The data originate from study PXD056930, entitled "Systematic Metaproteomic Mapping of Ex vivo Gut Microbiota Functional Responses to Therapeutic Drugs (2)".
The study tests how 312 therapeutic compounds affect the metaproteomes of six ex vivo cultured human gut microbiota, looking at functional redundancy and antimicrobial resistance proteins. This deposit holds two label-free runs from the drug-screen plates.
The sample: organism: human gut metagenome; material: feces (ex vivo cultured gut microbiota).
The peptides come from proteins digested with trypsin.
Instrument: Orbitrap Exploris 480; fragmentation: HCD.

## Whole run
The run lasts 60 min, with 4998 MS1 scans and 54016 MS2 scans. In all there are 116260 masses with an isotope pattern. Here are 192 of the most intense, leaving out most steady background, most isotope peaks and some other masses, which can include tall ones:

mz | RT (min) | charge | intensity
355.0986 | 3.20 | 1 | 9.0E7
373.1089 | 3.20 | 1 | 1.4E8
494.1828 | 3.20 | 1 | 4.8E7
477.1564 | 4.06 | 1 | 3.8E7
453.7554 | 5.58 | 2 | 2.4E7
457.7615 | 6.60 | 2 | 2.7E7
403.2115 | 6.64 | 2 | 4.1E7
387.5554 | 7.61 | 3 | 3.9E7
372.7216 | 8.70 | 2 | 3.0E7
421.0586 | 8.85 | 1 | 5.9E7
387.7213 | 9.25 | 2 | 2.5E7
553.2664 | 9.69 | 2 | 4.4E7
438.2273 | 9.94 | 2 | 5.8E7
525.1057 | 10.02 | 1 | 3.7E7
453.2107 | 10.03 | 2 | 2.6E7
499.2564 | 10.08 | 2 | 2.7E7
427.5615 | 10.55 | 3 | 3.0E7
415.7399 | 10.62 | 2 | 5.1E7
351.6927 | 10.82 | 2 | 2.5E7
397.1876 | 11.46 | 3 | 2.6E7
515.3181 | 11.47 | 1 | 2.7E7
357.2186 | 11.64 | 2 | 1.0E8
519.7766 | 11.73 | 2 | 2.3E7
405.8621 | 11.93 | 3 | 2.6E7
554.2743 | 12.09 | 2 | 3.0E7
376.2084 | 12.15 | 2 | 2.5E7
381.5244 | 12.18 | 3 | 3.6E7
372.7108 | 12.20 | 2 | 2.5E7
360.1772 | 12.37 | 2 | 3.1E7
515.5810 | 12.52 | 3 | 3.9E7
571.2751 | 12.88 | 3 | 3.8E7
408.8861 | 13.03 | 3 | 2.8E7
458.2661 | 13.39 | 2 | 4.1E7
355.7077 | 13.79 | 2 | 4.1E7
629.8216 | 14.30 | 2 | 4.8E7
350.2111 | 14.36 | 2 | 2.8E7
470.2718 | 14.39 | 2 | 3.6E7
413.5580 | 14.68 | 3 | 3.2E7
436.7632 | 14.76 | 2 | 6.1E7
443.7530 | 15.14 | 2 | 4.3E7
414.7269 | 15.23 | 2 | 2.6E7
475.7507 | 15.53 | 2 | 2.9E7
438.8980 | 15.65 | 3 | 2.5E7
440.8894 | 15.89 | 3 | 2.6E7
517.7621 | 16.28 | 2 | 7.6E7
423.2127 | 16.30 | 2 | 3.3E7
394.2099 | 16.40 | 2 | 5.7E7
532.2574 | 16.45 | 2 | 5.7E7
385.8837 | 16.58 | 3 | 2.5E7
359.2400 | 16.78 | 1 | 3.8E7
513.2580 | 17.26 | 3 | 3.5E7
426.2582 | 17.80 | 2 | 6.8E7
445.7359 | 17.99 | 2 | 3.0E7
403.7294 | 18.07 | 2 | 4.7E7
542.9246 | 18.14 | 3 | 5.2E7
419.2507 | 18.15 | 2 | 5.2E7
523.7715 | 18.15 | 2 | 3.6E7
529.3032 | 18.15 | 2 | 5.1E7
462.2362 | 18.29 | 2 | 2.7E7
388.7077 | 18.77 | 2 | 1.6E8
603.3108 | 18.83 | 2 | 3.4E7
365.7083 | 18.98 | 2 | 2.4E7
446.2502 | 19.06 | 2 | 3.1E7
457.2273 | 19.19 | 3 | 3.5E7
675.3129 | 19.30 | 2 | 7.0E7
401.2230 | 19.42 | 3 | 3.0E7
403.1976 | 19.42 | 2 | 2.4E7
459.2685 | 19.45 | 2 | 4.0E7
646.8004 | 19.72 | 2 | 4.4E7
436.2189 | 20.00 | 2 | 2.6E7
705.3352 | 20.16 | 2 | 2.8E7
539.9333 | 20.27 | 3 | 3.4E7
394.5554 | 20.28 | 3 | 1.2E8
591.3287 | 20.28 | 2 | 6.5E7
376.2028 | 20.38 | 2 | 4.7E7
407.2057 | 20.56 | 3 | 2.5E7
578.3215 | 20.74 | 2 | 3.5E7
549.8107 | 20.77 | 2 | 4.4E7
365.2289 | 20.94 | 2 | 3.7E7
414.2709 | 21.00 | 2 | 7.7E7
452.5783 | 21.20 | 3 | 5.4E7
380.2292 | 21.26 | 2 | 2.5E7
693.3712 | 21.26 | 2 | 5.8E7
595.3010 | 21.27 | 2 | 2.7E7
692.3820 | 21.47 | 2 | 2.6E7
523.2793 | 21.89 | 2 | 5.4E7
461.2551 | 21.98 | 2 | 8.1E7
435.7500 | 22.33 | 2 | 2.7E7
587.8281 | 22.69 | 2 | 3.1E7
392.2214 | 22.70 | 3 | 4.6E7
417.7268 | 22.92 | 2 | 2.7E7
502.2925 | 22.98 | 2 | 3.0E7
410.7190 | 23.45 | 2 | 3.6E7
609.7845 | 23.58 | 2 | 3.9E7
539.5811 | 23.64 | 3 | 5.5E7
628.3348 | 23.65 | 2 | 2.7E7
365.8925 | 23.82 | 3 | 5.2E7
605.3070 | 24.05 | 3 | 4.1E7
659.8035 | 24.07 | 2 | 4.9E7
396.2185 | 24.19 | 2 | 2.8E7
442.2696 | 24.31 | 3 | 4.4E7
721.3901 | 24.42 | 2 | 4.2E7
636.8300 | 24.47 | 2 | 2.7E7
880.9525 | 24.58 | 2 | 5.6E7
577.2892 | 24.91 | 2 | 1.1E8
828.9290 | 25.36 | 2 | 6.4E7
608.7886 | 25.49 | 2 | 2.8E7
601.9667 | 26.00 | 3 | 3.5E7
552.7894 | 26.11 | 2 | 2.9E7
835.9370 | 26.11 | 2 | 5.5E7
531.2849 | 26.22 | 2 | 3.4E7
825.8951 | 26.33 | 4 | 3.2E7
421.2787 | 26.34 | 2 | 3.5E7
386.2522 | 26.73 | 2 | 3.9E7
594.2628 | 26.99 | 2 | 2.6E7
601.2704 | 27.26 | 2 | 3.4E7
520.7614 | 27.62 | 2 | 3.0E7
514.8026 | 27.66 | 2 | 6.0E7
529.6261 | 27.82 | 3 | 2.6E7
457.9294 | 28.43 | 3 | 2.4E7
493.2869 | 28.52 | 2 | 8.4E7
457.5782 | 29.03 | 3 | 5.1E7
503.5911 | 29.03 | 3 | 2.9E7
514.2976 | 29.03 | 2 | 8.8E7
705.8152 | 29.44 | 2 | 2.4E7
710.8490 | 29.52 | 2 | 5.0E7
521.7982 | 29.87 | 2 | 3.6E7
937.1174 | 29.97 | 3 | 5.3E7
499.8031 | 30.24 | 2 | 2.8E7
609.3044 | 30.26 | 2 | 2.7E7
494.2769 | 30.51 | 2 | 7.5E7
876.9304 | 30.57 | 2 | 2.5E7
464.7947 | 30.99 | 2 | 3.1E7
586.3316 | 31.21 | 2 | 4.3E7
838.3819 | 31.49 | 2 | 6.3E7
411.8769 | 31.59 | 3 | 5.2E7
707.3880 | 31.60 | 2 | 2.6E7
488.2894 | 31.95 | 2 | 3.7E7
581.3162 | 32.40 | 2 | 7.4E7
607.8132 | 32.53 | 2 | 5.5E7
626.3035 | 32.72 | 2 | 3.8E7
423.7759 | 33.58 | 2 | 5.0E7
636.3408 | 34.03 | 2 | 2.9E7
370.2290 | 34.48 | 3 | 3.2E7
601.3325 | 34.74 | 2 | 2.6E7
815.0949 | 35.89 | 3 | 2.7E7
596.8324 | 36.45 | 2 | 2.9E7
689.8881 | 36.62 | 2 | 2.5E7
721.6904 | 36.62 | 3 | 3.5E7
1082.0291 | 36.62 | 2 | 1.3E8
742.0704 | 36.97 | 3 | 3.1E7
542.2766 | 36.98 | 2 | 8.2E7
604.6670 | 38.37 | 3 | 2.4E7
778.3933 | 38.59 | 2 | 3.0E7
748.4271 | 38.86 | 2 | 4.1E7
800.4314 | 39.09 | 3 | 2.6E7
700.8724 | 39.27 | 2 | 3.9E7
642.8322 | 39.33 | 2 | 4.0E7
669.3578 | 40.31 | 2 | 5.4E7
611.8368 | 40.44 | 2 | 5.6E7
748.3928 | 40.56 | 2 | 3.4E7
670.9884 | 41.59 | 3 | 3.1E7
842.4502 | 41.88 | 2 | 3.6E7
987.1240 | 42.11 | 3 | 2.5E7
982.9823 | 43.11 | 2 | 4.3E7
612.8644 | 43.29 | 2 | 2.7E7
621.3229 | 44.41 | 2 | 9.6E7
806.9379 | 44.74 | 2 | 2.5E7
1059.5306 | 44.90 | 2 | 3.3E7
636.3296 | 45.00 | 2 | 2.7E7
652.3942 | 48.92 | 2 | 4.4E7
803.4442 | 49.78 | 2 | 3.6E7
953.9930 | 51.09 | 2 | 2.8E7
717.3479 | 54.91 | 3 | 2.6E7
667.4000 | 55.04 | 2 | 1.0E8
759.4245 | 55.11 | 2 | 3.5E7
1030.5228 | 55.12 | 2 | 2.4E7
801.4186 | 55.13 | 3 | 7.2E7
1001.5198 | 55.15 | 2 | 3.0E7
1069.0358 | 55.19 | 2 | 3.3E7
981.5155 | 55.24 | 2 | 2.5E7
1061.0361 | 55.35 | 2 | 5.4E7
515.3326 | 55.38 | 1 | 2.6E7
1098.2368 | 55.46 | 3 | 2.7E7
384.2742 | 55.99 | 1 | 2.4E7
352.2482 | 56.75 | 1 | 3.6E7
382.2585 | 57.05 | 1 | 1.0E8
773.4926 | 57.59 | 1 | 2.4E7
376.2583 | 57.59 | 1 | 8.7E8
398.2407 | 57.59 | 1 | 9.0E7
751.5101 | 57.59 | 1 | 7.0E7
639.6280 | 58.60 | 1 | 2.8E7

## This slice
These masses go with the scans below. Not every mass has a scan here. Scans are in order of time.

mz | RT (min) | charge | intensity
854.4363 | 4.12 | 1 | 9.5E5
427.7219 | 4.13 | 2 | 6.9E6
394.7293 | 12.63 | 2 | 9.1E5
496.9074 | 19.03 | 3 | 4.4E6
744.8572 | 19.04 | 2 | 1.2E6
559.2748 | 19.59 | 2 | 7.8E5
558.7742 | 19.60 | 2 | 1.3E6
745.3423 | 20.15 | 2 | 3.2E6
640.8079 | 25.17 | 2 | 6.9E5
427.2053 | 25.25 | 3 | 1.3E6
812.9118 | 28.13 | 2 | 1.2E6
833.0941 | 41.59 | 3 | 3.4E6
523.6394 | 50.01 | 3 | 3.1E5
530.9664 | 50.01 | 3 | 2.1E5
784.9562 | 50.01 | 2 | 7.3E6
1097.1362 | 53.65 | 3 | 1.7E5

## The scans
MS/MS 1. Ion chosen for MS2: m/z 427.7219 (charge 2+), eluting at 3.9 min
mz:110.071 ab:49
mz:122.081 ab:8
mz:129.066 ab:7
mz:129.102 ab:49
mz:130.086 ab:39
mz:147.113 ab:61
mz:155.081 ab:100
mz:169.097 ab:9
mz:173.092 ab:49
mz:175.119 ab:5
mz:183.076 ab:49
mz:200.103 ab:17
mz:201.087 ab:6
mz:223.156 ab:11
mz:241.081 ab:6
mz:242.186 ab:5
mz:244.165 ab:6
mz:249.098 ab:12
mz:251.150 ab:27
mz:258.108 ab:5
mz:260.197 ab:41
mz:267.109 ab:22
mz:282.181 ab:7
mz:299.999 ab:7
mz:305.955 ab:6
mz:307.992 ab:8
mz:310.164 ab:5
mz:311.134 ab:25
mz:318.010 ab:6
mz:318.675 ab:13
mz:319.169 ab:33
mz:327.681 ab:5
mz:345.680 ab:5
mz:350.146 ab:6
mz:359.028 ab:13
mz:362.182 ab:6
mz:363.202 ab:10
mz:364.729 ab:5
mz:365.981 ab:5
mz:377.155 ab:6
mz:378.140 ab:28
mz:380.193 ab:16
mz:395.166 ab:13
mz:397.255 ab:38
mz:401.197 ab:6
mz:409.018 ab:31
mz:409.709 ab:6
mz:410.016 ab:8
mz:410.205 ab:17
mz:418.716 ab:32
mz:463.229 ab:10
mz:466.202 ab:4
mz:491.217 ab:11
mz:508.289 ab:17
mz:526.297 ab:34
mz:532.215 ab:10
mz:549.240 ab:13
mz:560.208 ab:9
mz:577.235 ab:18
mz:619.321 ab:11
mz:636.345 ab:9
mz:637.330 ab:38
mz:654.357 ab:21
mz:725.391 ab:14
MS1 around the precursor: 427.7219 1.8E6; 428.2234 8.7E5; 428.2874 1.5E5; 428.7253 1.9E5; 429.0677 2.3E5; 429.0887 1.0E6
Proposed sequence: EAQEHLK
Confidence in the match: near certain, 99%
Also possible: none in contention
Labelled peaks: {"imm. H": 110.07, "y1-H2O+": 129.10, "y1-NH3+": 130.09, "y1+": 147.11, "a2+": 173.09, "b2-H2O+": 183.08, "internal AQ": 200.10, "b2+": 201.09, "internal HL-CO": 223.16, "y2-H2O+": 242.19, "internal EH-H2O": 249.10, "internal HL": 251.15, "internal QE": 258.11, "y2+": 260.20, "internal EH": 267.11, "b3-H2O+": 311.13, "y5-H2O++": 318.68, "y5-NH3++": 319.17, "y5++": 327.68, "internal EHL-H2O": 362.18, "y6++": 363.20, "internal QEH-H2O": 377.16, "internal EHL": 380.19, "internal QEH": 395.17, "y3+": 397.26, "precursor-H2O++": 418.72, "internal AQEH": 466.20, "y4-H2O+": 508.29, "y4+": 526.30, "b5-H2O+": 577.24, "y5-H2O+": 636.35, "y5-NH3+": 637.33, "y5+": 654.36, "y6+": 725.39}

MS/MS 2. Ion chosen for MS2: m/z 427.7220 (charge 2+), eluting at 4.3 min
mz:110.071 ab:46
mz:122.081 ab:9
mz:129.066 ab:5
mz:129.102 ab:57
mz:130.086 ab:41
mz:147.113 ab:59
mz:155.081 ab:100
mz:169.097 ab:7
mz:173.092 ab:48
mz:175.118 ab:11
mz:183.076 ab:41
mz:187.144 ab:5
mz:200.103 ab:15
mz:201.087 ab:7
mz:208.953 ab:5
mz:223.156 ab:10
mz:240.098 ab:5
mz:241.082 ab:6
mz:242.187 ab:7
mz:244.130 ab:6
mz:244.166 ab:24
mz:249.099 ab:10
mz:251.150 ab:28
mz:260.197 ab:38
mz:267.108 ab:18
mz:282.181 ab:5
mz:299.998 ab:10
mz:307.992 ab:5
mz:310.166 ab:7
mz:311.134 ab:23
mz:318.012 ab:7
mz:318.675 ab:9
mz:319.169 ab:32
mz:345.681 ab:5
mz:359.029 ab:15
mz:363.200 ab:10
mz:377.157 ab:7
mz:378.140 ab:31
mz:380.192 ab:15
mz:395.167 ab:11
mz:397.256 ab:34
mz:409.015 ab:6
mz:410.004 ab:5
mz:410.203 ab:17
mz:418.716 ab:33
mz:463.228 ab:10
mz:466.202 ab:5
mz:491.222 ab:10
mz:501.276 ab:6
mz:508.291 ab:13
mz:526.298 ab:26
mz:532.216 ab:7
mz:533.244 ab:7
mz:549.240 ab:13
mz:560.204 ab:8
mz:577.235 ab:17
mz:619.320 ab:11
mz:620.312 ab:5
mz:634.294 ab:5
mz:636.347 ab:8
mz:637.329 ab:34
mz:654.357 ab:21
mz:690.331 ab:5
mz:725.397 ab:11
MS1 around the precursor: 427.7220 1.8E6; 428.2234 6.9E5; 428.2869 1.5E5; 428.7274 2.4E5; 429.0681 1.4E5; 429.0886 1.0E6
Same precursor as scan 1 and at about the same time. The peaks in common include that scan's b2+, y1+, y2+, y3+, y4+, y5+, y6+ and y6++.
Proposed sequence: EAQEHLK
Confidence in the match: near certain, 99%
Also possible: none in contention
Labelled peaks: {"imm. H": 110.07, "y1-H2O+": 129.10, "y1-NH3+": 130.09, "y1+": 147.11, "a2+": 173.09, "b2-H2O+": 183.08, "internal AQ": 200.10, "b2+": 201.09, "internal HL-CO": 223.16, "y2-H2O+": 242.19, "internal EH-H2O": 249.10, "internal HL": 251.15, "y2+": 260.20, "internal EH": 267.11, "b3-H2O+": 311.13, "y5-H2O++": 318.68, "y5-NH3++": 319.17, "y6++": 363.20, "internal QEH-H2O": 377.16, "internal EHL": 380.19, "internal QEH": 395.17, "y3+": 397.26, "precursor-H2O++": 418.72, "internal AQEH": 466.20, "y4-H2O+": 508.29, "y4+": 526.30, "b5-H2O+": 577.24, "y5-H2O+": 636.35, "y5-NH3+": 637.33, "y5+": 654.36, "y6+": 725.40}

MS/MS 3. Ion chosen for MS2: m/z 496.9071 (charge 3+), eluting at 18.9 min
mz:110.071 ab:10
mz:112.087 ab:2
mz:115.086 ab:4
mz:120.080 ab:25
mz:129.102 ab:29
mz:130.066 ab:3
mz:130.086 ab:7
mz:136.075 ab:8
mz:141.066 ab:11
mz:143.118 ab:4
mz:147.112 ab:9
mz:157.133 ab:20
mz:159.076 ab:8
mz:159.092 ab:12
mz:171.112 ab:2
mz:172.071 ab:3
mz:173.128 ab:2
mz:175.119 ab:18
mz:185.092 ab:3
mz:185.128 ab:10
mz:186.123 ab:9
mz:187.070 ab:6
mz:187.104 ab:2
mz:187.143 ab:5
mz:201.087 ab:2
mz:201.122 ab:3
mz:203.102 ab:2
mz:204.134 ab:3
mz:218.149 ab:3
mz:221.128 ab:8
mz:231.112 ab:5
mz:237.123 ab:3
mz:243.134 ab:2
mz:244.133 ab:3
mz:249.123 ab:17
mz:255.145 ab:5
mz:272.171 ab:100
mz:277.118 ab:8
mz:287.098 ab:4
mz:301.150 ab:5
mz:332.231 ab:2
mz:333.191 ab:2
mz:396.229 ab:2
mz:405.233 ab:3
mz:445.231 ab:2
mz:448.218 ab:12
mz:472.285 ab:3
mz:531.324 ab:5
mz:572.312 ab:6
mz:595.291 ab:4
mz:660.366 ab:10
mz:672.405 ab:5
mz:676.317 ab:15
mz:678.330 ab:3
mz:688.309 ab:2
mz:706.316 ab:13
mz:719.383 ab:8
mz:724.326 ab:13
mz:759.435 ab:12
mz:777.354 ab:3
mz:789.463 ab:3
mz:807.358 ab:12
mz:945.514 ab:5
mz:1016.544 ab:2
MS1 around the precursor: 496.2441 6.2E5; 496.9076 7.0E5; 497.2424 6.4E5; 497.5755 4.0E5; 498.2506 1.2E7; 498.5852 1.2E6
Proposed sequence: ADNGDAWVEAQGKK
Confidence in the match: very likely, 90%
Also possible: none in contention
Labelled peaks: {"y1-H2O+": 129.10, "y1-NH3+": 130.09, "y1+": 147.11, "a2+": 159.08, "imm. W": 159.09, "b2+": 187.07, "y3+": 332.23, "y5+": 531.32, "y6+": 660.37, "y7+": 759.44, "y8+": 945.51, "y9+": 1016.54}

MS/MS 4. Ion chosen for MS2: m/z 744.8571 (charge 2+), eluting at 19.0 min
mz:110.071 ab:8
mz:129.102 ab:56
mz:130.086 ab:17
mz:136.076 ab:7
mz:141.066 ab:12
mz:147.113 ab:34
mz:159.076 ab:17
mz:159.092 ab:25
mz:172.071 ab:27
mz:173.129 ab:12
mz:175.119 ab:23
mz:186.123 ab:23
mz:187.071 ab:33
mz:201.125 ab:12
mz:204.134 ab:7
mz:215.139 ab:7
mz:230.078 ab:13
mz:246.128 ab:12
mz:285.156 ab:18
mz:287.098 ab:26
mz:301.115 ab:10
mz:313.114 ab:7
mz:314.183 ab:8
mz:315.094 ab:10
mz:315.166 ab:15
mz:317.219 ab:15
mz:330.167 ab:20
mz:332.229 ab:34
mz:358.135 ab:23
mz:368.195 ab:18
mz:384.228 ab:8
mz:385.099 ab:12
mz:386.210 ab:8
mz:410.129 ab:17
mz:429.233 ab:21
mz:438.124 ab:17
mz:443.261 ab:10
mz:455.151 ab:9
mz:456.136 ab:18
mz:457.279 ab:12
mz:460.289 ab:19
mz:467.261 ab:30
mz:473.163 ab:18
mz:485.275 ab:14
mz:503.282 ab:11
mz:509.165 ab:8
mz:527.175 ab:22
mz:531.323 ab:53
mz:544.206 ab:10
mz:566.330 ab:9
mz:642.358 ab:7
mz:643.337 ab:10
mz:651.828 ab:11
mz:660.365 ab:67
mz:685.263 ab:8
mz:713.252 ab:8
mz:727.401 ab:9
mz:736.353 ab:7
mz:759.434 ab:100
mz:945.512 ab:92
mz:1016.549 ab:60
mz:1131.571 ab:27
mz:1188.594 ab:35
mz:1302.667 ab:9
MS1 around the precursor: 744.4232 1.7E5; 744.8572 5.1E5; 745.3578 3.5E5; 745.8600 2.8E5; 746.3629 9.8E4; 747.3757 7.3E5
Same neutral mass as scan 3, at another charge and at about the same time. Recurring here: that scan's b2+, y1+, y3+, y5+, y6+, y7+, y8+ and y9+.
Proposed sequence: ADNGDAWVEAQGKK
Confidence in the match: near certain, 98%
Also possible: none in contention
Labelled peaks: {"y1-H2O+": 129.10, "y1-NH3+": 130.09, "y1+": 147.11, "a2+": 159.08, "imm. W": 159.09, "internal NG": 172.07, "internal GK": 186.12, "b2+": 187.07, "internal DN": 230.08, "internal DNG": 287.10, "b3+": 301.12, "internal QGK": 314.18, "y3+": 332.23, "b4+": 358.14, "y4-NH3+": 443.26, "b5-H2O+": 455.15, "b5-NH3+": 456.14, "y4+": 460.29, "b5+": 473.16, "b6-NH3+": 527.18, "y5+": 531.32, "b6+": 544.21, "y6-H2O+": 642.36, "y6-NH3+": 643.34, "y12++": 651.83, "y6+": 660.37, "b7-NH3+": 713.25, "precursor-NH3++": 736.35, "y7+": 759.43, "y8+": 945.51, "y9+": 1016.55, "y10+": 1131.57, "y11+": 1188.59}

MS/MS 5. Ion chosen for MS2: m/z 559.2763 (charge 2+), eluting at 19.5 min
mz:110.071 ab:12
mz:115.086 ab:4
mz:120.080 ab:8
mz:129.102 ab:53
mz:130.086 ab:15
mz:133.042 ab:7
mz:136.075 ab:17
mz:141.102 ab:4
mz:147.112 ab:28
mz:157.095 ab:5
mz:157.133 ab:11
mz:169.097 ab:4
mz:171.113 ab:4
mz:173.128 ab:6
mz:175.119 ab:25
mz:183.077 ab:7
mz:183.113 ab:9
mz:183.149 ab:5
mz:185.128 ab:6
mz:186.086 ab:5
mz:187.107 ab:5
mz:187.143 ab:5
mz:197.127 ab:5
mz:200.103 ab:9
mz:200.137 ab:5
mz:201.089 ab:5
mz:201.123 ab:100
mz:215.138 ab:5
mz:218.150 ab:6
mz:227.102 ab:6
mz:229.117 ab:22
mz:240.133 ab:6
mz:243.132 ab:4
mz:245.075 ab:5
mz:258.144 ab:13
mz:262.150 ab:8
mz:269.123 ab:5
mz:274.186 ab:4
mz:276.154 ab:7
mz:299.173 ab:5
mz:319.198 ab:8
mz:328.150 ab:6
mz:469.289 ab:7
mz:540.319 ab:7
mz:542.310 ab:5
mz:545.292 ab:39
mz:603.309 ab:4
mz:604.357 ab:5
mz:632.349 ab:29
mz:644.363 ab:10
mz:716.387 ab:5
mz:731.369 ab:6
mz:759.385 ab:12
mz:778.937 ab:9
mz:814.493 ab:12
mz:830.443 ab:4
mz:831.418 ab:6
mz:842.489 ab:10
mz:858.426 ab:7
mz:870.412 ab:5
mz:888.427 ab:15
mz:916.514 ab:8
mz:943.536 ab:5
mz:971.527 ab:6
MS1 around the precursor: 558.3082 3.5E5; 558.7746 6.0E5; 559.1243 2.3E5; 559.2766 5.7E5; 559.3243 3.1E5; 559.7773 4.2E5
Proposed sequence: DLEDVPETAK as its M+1 isotope
Confidence in the match: near certain, 99%
Also possible: none in contention
Labelled peaks: {"y1-H2O+": 129.10, "y1-NH3+": 130.09, "y1+": 147.11, "y2-H2O+": 200.14, "a2+": 201.12, "y2+": 218.15, "b2+": 229.12, "y3+": 319.20, "internal PET": 328.15, "y5+": 545.29, "y6+": 644.36, "y7+": 759.39, "y8-H2O+": 870.41, "y8+": 888.43}

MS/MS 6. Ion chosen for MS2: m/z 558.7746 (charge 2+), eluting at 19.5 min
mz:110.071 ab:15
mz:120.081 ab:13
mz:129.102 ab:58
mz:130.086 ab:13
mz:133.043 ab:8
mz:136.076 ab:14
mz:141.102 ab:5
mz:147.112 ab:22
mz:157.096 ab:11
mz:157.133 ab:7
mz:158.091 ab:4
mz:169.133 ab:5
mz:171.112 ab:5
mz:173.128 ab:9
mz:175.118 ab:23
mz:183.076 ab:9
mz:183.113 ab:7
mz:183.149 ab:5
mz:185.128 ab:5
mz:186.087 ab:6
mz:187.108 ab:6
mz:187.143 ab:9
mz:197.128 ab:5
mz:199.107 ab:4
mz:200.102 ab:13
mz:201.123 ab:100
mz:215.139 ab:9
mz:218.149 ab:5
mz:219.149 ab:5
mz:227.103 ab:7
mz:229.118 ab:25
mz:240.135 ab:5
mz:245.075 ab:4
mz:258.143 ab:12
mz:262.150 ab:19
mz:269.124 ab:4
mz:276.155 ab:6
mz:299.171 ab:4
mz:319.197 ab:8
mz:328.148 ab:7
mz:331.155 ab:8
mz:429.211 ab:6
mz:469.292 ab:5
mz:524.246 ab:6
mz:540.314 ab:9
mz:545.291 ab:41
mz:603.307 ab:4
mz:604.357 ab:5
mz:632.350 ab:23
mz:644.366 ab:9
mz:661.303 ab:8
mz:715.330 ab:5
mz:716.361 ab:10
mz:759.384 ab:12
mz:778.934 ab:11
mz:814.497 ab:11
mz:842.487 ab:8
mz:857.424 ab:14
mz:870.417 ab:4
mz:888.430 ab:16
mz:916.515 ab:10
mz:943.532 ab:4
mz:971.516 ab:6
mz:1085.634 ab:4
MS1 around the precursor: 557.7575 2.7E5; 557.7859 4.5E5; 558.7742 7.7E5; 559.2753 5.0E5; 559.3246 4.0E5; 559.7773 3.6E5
Proposed sequence: DLEDVPETAK
Confidence in the match: near certain, 99%
Also possible: none in contention
Labelled peaks: {"y1-H2O+": 129.10, "y1-NH3+": 130.09, "y1+": 147.11, "a2+": 201.12, "y2+": 218.15, "b2+": 229.12, "y3+": 319.20, "internal PET": 328.15, "y5+": 545.29, "y6+": 644.37, "y7+": 759.38, "y8-H2O+": 870.42, "y8+": 888.43}

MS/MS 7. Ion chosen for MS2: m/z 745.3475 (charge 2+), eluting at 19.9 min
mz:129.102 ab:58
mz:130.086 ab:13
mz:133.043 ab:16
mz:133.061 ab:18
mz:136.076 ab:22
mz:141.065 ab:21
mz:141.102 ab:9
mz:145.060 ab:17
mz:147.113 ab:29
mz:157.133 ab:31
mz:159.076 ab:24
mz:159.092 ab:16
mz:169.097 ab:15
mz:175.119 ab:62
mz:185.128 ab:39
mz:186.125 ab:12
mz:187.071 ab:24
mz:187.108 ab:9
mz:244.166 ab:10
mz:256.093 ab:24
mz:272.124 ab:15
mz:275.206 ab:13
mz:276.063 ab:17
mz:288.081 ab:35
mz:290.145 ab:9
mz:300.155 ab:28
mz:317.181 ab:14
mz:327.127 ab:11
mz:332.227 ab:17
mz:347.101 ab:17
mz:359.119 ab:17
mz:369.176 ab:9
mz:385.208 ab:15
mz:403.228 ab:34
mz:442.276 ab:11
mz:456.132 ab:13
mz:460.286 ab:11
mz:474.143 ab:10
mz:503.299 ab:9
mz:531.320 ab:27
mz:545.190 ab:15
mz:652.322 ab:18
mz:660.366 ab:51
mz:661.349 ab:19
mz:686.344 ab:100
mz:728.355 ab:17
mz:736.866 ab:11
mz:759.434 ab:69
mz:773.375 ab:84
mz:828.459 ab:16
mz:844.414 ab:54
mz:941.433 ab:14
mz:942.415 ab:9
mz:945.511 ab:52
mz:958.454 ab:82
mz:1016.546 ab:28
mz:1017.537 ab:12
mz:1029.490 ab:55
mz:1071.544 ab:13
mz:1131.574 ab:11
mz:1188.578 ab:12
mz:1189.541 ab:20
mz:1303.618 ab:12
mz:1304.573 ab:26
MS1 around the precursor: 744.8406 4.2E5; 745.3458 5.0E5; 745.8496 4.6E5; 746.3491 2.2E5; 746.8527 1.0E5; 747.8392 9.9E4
Against scan 4, this peptide measures about 0.98 Da heavier. Shared peaks include scan 4's y3+, y4+, y5+, y6+, y7+, y8+, y9+ and y10+. Moved by the same mass, divided by the ion's charge: that scan's b4+ to 359.12, b5+ to 474.14, y12++ to 652.32.
Proposed sequence: ADN[+0.9840]GDAWVEAQGKK
Confidence in the match: near certain, 98%
Also possible: none in contention
Labelled peaks: {"y1-H2O+": 129.10, "y1-NH3+": 130.09, "y1+": 147.11, "a2+": 159.08, "imm. W": 159.09, "b2+": 187.07, "y2+": 275.21, "internal DN[+0.9840]G": 288.08, "internal VEA": 300.16, "y3+": 332.23, "b4+": 359.12, "y4-H2O+": 442.28, "b5-H2O+": 456.13, "y4+": 460.29, "b5+": 474.14, "y5+": 531.32, "y12++": 652.32, "y6+": 660.37, "y7+": 759.43, "y8+": 945.51, "y9+": 1016.55, "y10+": 1131.57, "y12+": 1303.62}

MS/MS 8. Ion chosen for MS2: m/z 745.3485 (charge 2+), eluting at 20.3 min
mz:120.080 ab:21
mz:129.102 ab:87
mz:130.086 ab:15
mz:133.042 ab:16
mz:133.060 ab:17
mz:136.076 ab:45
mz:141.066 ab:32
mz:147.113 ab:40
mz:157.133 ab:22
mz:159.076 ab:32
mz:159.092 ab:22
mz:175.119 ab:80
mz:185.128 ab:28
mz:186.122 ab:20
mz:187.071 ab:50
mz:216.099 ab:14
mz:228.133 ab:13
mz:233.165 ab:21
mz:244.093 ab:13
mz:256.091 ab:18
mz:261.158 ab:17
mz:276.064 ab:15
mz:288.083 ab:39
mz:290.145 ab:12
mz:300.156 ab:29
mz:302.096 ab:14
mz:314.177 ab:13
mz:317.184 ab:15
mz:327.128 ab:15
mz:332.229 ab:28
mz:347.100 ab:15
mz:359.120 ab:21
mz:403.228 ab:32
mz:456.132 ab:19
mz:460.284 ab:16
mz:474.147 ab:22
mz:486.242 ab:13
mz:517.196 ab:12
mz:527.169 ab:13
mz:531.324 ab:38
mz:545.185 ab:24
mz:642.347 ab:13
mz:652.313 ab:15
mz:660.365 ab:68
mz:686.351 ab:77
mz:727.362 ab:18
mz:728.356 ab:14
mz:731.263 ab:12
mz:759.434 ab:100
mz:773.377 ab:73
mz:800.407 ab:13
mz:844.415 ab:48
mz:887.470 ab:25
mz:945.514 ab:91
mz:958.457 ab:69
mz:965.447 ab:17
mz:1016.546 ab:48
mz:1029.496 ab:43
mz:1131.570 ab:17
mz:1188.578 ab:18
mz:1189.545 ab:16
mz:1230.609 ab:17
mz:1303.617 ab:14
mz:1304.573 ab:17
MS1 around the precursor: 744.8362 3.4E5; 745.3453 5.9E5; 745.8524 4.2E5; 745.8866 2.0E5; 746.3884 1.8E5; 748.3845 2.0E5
Same precursor as scan 7 and at about the same time. Shared peaks include scan 7's y5+, y6+, y7+, y8+, y9+, y10+, y12+ and y12++.
Proposed sequence: ADN[+0.9840]GDAWVEAQGKK
Confidence in the match: near certain, 99%
Also possible: none in contention
Labelled peaks: {"y1-H2O+": 129.10, "y1-NH3+": 130.09, "y1+": 147.11, "a2+": 159.08, "imm. W": 159.09, "internal GK": 186.12, "b2+": 187.07, "internal GDA": 244.09, "internal DN[+0.9840]G": 288.08, "internal VEA": 300.16, "b3+": 302.10, "y3+": 332.23, "b4+": 359.12, "b5-H2O+": 456.13, "y4+": 460.28, "b5+": 474.15, "b6-H2O+": 527.17, "y5+": 531.32, "b6+": 545.19, "y6-H2O+": 642.35, "y12++": 652.31, "y6+": 660.37, "b7+": 731.26, "y7+": 759.43, "y8+": 945.51, "y9+": 1016.55, "y10+": 1131.57, "y11+": 1188.58, "y12+": 1303.62}

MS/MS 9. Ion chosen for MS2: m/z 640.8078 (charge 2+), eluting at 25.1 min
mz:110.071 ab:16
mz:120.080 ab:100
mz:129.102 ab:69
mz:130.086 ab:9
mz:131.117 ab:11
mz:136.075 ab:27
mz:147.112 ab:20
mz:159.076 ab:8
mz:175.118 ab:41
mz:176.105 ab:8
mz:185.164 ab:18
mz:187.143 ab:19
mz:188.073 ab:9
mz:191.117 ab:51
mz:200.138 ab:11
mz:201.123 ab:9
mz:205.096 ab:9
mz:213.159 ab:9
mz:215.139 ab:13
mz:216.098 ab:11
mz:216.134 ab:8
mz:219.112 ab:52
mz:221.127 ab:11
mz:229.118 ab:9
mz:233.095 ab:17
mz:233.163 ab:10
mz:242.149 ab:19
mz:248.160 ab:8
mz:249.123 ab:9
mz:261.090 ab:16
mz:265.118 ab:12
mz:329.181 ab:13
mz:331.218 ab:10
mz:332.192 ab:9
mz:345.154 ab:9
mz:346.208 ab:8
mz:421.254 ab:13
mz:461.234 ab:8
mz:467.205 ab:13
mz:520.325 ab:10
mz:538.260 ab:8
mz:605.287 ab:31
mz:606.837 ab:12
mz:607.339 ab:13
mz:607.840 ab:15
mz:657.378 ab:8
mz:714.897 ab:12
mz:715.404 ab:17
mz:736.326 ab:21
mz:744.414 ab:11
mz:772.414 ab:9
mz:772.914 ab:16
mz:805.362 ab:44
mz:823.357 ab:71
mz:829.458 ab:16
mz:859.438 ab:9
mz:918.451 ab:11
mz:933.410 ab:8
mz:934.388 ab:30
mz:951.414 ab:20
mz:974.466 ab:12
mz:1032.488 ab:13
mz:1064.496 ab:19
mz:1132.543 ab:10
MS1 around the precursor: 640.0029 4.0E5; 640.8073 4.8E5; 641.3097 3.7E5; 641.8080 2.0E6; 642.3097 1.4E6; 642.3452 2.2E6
Proposed sequence: FGTDDSHVVFR as its M+1 isotope
Confidence in the match: near certain, 99%
Also possible: none in contention
Labelled peaks: {"imm. H": 110.07, "imm. F": 120.08, "y1+": 175.12, "b2+": 205.10, "internal VVF": 346.21, "y3+": 421.25, "y4+": 520.33, "y9++": 538.26, "y5+": 657.38, "y6+": 744.41, "y7+": 859.44, "y8+": 974.47, "y10+": 1132.54}

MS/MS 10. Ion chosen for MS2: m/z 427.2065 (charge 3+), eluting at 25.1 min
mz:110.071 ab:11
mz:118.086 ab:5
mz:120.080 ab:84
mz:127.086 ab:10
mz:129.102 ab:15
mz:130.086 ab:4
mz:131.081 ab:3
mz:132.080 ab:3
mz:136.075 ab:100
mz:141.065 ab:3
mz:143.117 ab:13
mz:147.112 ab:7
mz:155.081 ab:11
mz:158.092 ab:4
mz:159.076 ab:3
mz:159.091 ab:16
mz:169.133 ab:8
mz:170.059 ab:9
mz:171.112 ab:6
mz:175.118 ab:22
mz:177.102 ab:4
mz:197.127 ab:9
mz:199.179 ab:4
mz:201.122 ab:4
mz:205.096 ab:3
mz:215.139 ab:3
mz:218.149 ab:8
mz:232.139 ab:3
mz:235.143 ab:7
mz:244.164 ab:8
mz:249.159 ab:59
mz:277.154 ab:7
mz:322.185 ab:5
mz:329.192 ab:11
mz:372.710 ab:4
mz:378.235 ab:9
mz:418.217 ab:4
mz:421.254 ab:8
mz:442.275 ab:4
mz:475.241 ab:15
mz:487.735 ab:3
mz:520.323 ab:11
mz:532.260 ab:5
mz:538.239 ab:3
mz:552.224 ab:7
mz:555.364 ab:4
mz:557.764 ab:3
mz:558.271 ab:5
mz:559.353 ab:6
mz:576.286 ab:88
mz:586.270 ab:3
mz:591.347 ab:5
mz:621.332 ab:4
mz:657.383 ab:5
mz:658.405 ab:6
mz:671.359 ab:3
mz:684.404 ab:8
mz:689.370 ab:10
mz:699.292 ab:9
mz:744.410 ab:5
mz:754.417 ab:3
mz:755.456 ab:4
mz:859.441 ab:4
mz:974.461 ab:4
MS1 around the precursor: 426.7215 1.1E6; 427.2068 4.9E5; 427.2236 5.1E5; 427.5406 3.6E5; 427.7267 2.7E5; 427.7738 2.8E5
Proposed sequence: FGTDDSHVVFR
Confidence in the match: near certain, 99%
Also possible: none in contention
Labelled peaks: {"imm. H": 110.07, "imm. F": 120.08, "y1-NH3+": 158.09, "y1+": 175.12, "a2+": 177.10, "b2+": 205.10, "y2+": 322.19, "y5++": 329.19, "y6++": 372.71, "y3+": 421.25, "y8++": 487.74, "y4+": 520.32, "y10-H2O++": 557.76, "y5+": 657.38, "y6+": 744.41, "y7+": 859.44, "y8+": 974.46}

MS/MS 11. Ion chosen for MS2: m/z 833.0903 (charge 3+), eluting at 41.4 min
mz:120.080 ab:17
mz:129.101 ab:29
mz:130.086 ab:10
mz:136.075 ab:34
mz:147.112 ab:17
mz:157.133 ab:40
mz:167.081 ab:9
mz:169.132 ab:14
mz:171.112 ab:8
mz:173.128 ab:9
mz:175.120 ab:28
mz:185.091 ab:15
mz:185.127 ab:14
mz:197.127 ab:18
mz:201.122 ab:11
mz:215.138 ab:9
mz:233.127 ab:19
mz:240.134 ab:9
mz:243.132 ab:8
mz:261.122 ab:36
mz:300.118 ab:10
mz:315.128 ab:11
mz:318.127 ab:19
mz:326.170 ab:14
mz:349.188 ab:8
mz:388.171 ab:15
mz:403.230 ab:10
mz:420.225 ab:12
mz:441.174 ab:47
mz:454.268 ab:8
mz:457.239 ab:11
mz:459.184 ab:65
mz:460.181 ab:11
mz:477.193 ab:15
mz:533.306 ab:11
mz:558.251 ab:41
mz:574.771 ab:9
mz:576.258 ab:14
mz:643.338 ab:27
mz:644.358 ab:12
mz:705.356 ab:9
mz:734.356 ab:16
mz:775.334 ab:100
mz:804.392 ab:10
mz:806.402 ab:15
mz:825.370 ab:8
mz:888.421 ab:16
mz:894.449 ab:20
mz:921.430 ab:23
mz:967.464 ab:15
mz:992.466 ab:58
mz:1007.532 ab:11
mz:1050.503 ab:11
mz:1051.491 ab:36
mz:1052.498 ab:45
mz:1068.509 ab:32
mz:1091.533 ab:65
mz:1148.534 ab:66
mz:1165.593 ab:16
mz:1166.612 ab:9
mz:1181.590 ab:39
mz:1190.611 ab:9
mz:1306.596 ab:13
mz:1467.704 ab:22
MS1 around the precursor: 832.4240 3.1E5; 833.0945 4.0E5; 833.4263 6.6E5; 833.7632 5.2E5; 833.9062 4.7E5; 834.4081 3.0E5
Proposed sequence: AIPVEKPEDVIGTPYIPC[+57.0215]DLDR
Confidence in the match: very likely, 90%
Also possible: none in contention
Labelled peaks: {"imm. Y": 136.08, "a2+": 157.13, "y1+": 175.12, "b2+": 185.13, "internal PVE": 326.17, "y6++": 388.17, "y3+": 403.23, "y9++": 574.77, "y6+": 775.33, "y7+": 888.42, "y16-H2O++": 921.43, "y18-NH3++": 1050.50, "y8+": 1051.49, "y8+ iso1": 1052.50, "y9+": 1148.53, "y11+": 1306.60}

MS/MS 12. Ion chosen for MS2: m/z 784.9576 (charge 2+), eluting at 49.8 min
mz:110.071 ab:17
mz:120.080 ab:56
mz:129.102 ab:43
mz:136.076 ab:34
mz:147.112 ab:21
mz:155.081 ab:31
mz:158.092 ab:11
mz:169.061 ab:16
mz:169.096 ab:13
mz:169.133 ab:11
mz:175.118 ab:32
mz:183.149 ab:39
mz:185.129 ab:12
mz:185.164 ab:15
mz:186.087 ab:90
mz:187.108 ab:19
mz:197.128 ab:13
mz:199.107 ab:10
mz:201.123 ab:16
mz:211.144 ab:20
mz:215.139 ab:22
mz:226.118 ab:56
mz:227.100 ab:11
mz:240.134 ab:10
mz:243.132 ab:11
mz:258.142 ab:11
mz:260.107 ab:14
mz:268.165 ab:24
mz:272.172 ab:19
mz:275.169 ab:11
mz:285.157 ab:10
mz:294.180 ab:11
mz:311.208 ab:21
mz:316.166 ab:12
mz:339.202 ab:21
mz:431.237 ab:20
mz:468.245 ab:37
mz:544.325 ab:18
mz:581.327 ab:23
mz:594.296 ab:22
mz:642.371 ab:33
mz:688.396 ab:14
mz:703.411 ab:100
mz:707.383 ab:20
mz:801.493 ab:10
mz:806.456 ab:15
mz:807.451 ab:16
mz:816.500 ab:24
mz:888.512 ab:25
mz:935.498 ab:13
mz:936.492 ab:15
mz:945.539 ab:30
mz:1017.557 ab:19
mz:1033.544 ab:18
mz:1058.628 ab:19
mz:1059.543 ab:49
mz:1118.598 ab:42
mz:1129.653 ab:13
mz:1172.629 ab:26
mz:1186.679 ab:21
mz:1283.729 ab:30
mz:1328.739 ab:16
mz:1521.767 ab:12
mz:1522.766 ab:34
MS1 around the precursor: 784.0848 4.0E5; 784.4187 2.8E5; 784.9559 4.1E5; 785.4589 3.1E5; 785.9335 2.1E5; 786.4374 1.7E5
Proposed sequence: VSVPGALEIPFALQK
Confidence in the match: near certain, 99%
Also possible: none in contention
Labelled peaks: {"imm. F": 120.08, "y1-H2O+": 129.10, "y1+": 147.11, "b2-H2O+": 169.10, "b2+": 187.11, "internal PGA": 226.12, "y2-NH3+": 258.14, "b3-H2O+": 268.17, "y2+": 275.17, "internal PFA": 316.17, "internal PGAL": 339.20, "internal PGALE": 468.25, "internal PGALEI": 581.33, "y12++": 642.37, "y6+": 703.41, "y7+": 816.50, "y8+": 945.54, "y9+": 1058.63, "y10+": 1129.65, "y11+": 1186.68, "y12+": 1283.73}
Probably mixed in: ANVPPVHLPEVNFEVLYQQR (3+, m/z 783.75): y1+ 175.12, b2+ 186.09, b3+ 285.16, y3+ 431.24, y4+ 594.30, y5+ 707.38, y12+ 1521.77

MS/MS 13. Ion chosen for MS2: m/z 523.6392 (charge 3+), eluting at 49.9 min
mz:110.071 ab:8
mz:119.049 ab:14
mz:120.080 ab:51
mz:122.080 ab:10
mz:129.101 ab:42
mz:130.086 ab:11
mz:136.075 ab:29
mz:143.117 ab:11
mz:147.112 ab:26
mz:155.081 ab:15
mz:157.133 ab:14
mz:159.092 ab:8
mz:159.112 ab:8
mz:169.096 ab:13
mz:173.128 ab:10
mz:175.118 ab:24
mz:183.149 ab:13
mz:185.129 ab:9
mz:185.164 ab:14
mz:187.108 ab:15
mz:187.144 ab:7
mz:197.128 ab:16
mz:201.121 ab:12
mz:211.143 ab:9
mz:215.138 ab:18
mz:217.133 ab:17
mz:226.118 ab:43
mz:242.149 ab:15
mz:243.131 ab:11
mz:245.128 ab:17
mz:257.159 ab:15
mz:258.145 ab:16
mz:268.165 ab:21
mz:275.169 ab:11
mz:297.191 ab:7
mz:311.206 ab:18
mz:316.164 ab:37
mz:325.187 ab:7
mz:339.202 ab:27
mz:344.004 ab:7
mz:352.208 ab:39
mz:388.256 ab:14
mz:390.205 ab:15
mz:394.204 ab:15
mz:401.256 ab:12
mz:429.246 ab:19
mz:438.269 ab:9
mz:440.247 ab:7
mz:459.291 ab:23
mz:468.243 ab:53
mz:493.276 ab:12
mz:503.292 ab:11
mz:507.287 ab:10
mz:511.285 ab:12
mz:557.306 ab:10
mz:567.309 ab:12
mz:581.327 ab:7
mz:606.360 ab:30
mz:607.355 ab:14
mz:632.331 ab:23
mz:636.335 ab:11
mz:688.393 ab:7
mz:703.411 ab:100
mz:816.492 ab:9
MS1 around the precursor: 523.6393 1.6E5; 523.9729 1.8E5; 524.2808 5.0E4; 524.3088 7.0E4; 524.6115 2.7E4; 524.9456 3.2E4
The same neutral mass as scan 12, at another charge and at about the same time. The peaks in common include that scan's b2+, y1+, y2+, y6+ and y7+.
Proposed sequence: VSVPGALEIPFALQK
Confidence in the match: near certain, 99%
Also possible: none in contention
Labelled peaks: {"imm. F": 120.08, "y1-H2O+": 129.10, "y1-NH3+": 130.09, "y1+": 147.11, "a2+": 159.11, "b2-H2O+": 169.10, "b2+": 187.11, "internal PGA": 226.12, "internal GAL": 242.15, "y2-H2O+": 257.16, "y2-NH3+": 258.15, "b3-H2O+": 268.17, "y2+": 275.17, "internal PFA": 316.16, "internal VPGA": 325.19, "internal PGAL": 339.20, "y6++": 352.21, "y3+": 388.26, "internal IPFA": 429.25, "b5+": 440.25, "y4+": 459.29, "internal PGALE": 468.24, "b6-H2O+": 493.28, "b6+": 511.29, "internal PFALQ": 557.31, "internal PGALEI": 581.33, "y5+": 606.36, "y6+": 703.41, "y7+": 816.49}

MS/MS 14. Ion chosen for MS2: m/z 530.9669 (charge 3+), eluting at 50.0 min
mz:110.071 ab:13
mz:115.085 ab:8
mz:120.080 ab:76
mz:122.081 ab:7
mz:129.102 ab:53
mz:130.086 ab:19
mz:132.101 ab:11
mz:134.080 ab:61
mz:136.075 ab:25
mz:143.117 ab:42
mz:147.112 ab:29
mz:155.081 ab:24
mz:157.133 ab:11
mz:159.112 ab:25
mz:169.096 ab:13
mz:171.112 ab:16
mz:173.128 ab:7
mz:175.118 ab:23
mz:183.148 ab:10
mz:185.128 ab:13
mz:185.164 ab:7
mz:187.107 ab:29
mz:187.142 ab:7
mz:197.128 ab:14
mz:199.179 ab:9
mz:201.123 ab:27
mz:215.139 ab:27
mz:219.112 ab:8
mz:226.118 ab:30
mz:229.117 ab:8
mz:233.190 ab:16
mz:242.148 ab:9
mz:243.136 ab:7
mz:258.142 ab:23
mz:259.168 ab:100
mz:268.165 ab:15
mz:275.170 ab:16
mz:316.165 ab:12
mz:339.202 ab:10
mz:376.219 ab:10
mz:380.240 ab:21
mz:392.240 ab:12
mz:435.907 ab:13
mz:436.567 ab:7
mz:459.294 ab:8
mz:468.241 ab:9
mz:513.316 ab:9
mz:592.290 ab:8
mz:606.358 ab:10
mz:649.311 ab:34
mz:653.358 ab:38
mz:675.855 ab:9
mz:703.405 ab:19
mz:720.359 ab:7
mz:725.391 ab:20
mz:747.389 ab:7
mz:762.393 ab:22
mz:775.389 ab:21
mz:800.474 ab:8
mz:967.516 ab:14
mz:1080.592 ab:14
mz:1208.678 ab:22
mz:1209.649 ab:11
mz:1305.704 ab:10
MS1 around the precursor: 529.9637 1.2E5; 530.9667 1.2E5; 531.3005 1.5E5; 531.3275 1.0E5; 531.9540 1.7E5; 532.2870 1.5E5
Relative to scan 12, the neutral mass is about 21.98 Da heavier. The peaks in common include scan 12's b2+, y1+, y2+ and y6+. Shifted by that mass, divided by the ion's charge: that scan's y8+ to 967.52, y9+ to 1080.59, y12+ to 1305.70, y12++ to 653.36.
Proposed sequence: VSVPGALEIPFALQK, carrying a sodium ion in place of a proton (+21.982 Da) at an undetermined site
Confidence in the match: very likely, 90%
Also possible: none in contention
Labelled peaks: {"imm. F": 120.08, "y1-H2O+": 129.10, "y1-NH3+": 130.09, "y1+": 147.11, "a2+": 159.11, "b2-H2O+": 169.10, "b2+": 187.11, "internal PGA": 226.12, "internal GAL": 242.15, "y2-NH3+": 258.14, "b3-H2O+": 268.17, "y2+": 275.17, "internal PFA": 316.17, "internal PGAL": 339.20, "y12+++": 435.91, "y4+": 459.29, "y5+": 606.36, "y12++": 653.36, "y6+": 703.41, "b8+": 775.39, "y8+": 967.52, "y9+": 1080.59, "y12+": 1305.70}

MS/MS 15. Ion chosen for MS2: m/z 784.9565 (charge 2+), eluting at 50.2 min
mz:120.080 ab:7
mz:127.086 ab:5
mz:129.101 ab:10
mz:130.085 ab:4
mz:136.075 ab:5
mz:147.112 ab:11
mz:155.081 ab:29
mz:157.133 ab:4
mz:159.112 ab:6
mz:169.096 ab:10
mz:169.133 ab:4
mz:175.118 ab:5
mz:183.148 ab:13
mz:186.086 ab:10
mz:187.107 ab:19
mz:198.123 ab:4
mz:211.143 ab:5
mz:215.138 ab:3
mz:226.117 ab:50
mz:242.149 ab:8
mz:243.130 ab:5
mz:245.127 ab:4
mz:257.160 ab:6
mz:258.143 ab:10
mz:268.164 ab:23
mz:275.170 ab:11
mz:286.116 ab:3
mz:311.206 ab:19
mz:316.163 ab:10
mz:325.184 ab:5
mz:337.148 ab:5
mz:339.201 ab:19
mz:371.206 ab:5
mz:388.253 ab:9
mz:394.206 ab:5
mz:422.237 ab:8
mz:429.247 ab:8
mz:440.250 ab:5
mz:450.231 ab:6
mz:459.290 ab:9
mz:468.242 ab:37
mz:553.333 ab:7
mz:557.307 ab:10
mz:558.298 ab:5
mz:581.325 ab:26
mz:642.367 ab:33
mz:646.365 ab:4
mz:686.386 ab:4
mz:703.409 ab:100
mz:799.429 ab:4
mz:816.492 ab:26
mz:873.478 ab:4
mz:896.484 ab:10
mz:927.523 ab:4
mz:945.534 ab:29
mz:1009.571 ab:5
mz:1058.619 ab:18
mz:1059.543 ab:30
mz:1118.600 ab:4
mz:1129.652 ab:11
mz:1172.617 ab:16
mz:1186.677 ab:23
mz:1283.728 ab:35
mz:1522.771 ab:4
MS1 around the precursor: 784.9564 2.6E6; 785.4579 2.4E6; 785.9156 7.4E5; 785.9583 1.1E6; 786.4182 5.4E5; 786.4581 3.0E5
The same precursor as scan 12 and at about the same time. The peaks in common include scan 12's y6+, y7+, y8+, y9+, y10+, y11+, y12+ and y12++.
Proposed sequence: VSVPGALEIPFALQK
Confidence in the match: near certain, 99%
Also possible: none in contention
Labelled peaks: {"imm. F": 120.08, "internal PG-CO": 127.09, "y1-H2O+": 129.10, "y1-NH3+": 130.09, "y1+": 147.11, "internal PG": 155.08, "a2+": 159.11, "b2-H2O+": 169.10, "internal IP-CO": 183.15, "b2+": 187.11, "internal IP": 211.14, "internal LE-CO": 215.14, "internal PGA": 226.12, "internal LQ": 242.15, "internal LE": 243.13, "internal PF": 245.13, "y2-H2O+": 257.16, "y2-NH3+": 258.14, "b3-H2O+": 268.16, "y2+": 275.17, "internal PFA": 316.16, "internal VPGA": 325.18, "internal PGAL": 339.20, "y3+": 388.25, "b5-H2O+": 422.24, "internal IPFA": 429.25, "b5+": 440.25, "y4+": 459.29, "internal PGALE": 468.24, "internal PFALQ": 557.31, "internal PGALEI": 581.33, "y12++": 642.37, "y6-NH3+": 686.39, "y6+": 703.41, "y7+": 816.49, "y8-H2O+": 927.52, "y8+": 945.53, "y9+": 1058.62, "y10+": 1129.65, "y11+": 1186.68, "y12+": 1283.73}

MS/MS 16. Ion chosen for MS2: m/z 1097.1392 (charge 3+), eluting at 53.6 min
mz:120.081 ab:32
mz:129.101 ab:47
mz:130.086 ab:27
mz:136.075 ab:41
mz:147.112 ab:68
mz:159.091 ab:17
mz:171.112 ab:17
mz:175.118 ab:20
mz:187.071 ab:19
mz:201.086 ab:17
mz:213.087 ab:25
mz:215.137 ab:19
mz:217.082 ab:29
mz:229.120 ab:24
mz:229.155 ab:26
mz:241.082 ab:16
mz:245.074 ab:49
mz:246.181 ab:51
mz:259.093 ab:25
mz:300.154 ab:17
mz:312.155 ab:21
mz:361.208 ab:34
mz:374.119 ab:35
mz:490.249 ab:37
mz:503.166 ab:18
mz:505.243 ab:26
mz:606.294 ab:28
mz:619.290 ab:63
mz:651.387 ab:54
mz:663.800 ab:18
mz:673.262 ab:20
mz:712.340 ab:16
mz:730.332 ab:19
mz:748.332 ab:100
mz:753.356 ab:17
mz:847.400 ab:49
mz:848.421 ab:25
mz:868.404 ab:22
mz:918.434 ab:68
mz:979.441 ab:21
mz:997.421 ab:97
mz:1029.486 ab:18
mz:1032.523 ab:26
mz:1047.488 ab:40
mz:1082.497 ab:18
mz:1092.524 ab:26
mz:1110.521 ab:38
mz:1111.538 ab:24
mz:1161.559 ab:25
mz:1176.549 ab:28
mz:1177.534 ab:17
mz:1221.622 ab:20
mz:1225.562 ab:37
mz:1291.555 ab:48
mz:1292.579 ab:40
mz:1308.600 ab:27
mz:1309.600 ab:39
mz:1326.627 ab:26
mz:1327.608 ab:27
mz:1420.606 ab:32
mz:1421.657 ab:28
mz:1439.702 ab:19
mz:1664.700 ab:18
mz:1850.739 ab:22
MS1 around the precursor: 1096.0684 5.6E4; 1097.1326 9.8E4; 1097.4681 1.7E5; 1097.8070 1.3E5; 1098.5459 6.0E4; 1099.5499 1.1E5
Proposed sequence: M[+15.9949]PFLTFDEIDTLGEDEEDEEAVEEEDVK
Confidence in the match: near certain, 99%
Also possible: none in contention
Labelled peaks: {"imm. F": 120.08, "y1-H2O+": 129.10, "y1-NH3+": 130.09, "y1+": 147.11, "internal LG": 171.11, "internal GE": 187.07, "internal EA": 201.09, "internal LT": 215.14, "internal DT": 217.08, "internal ID": 229.12, "y2-NH3+": 229.16, "internal EE-H2O": 241.08, "y2+": 246.18, "internal EE": 259.09, "internal LGE": 300.15, "y3+": 361.21, "internal EDE": 374.12, "y4+": 490.25, "b4+": 505.24, "b5+": 606.29, "y5+": 619.29, "y6-H2O+": 730.33, "y6+": 748.33, "b6+": 753.36, "y7+": 847.40, "b7+": 868.40, "y8+": 918.43, "b8-H2O+": 979.44, "b8+": 997.42, "y9-H2O+": 1029.49, "y9+": 1047.49, "b9-H2O+": 1092.52, "b9+": 1110.52, "y10+": 1176.55, "b10+": 1225.56, "y11+": 1291.56, "b11-H2O+": 1308.60, "b11-H2O+ iso1": 1309.60, "y12+": 1420.61, "b12-H2O+": 1421.66, "b12+": 1439.70, "y16+": 1850.74}

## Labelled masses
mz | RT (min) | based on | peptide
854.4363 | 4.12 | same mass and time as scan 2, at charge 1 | EAQEHLK
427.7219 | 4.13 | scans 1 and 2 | EAQEHLK
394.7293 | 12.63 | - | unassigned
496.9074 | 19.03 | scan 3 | ADNGDAWVEAQGKK
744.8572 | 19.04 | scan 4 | ADNGDAWVEAQGKK
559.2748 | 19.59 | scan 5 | DLEDVPETAK as its M+1 isotope
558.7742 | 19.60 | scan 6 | DLEDVPETAK
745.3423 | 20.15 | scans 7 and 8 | ADN[+0.9840]GDAWVEAQGKK
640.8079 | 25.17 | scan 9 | FGTDDSHVVFR as its M+1 isotope
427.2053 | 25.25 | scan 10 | FGTDDSHVVFR
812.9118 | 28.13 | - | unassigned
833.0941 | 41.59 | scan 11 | AIPVEKPEDVIGTPYIPC[+57.0215]DLDR
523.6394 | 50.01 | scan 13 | VSVPGALEIPFALQK
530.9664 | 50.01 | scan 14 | VSVPGALEIPFALQK with a sodium ion in place of a proton (+21.982 Da) (unlocalised)
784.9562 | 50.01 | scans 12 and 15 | VSVPGALEIPFALQK
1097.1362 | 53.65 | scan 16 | M[+15.9949]PFLTFDEIDTLGEDEEDEEAVEEEDVK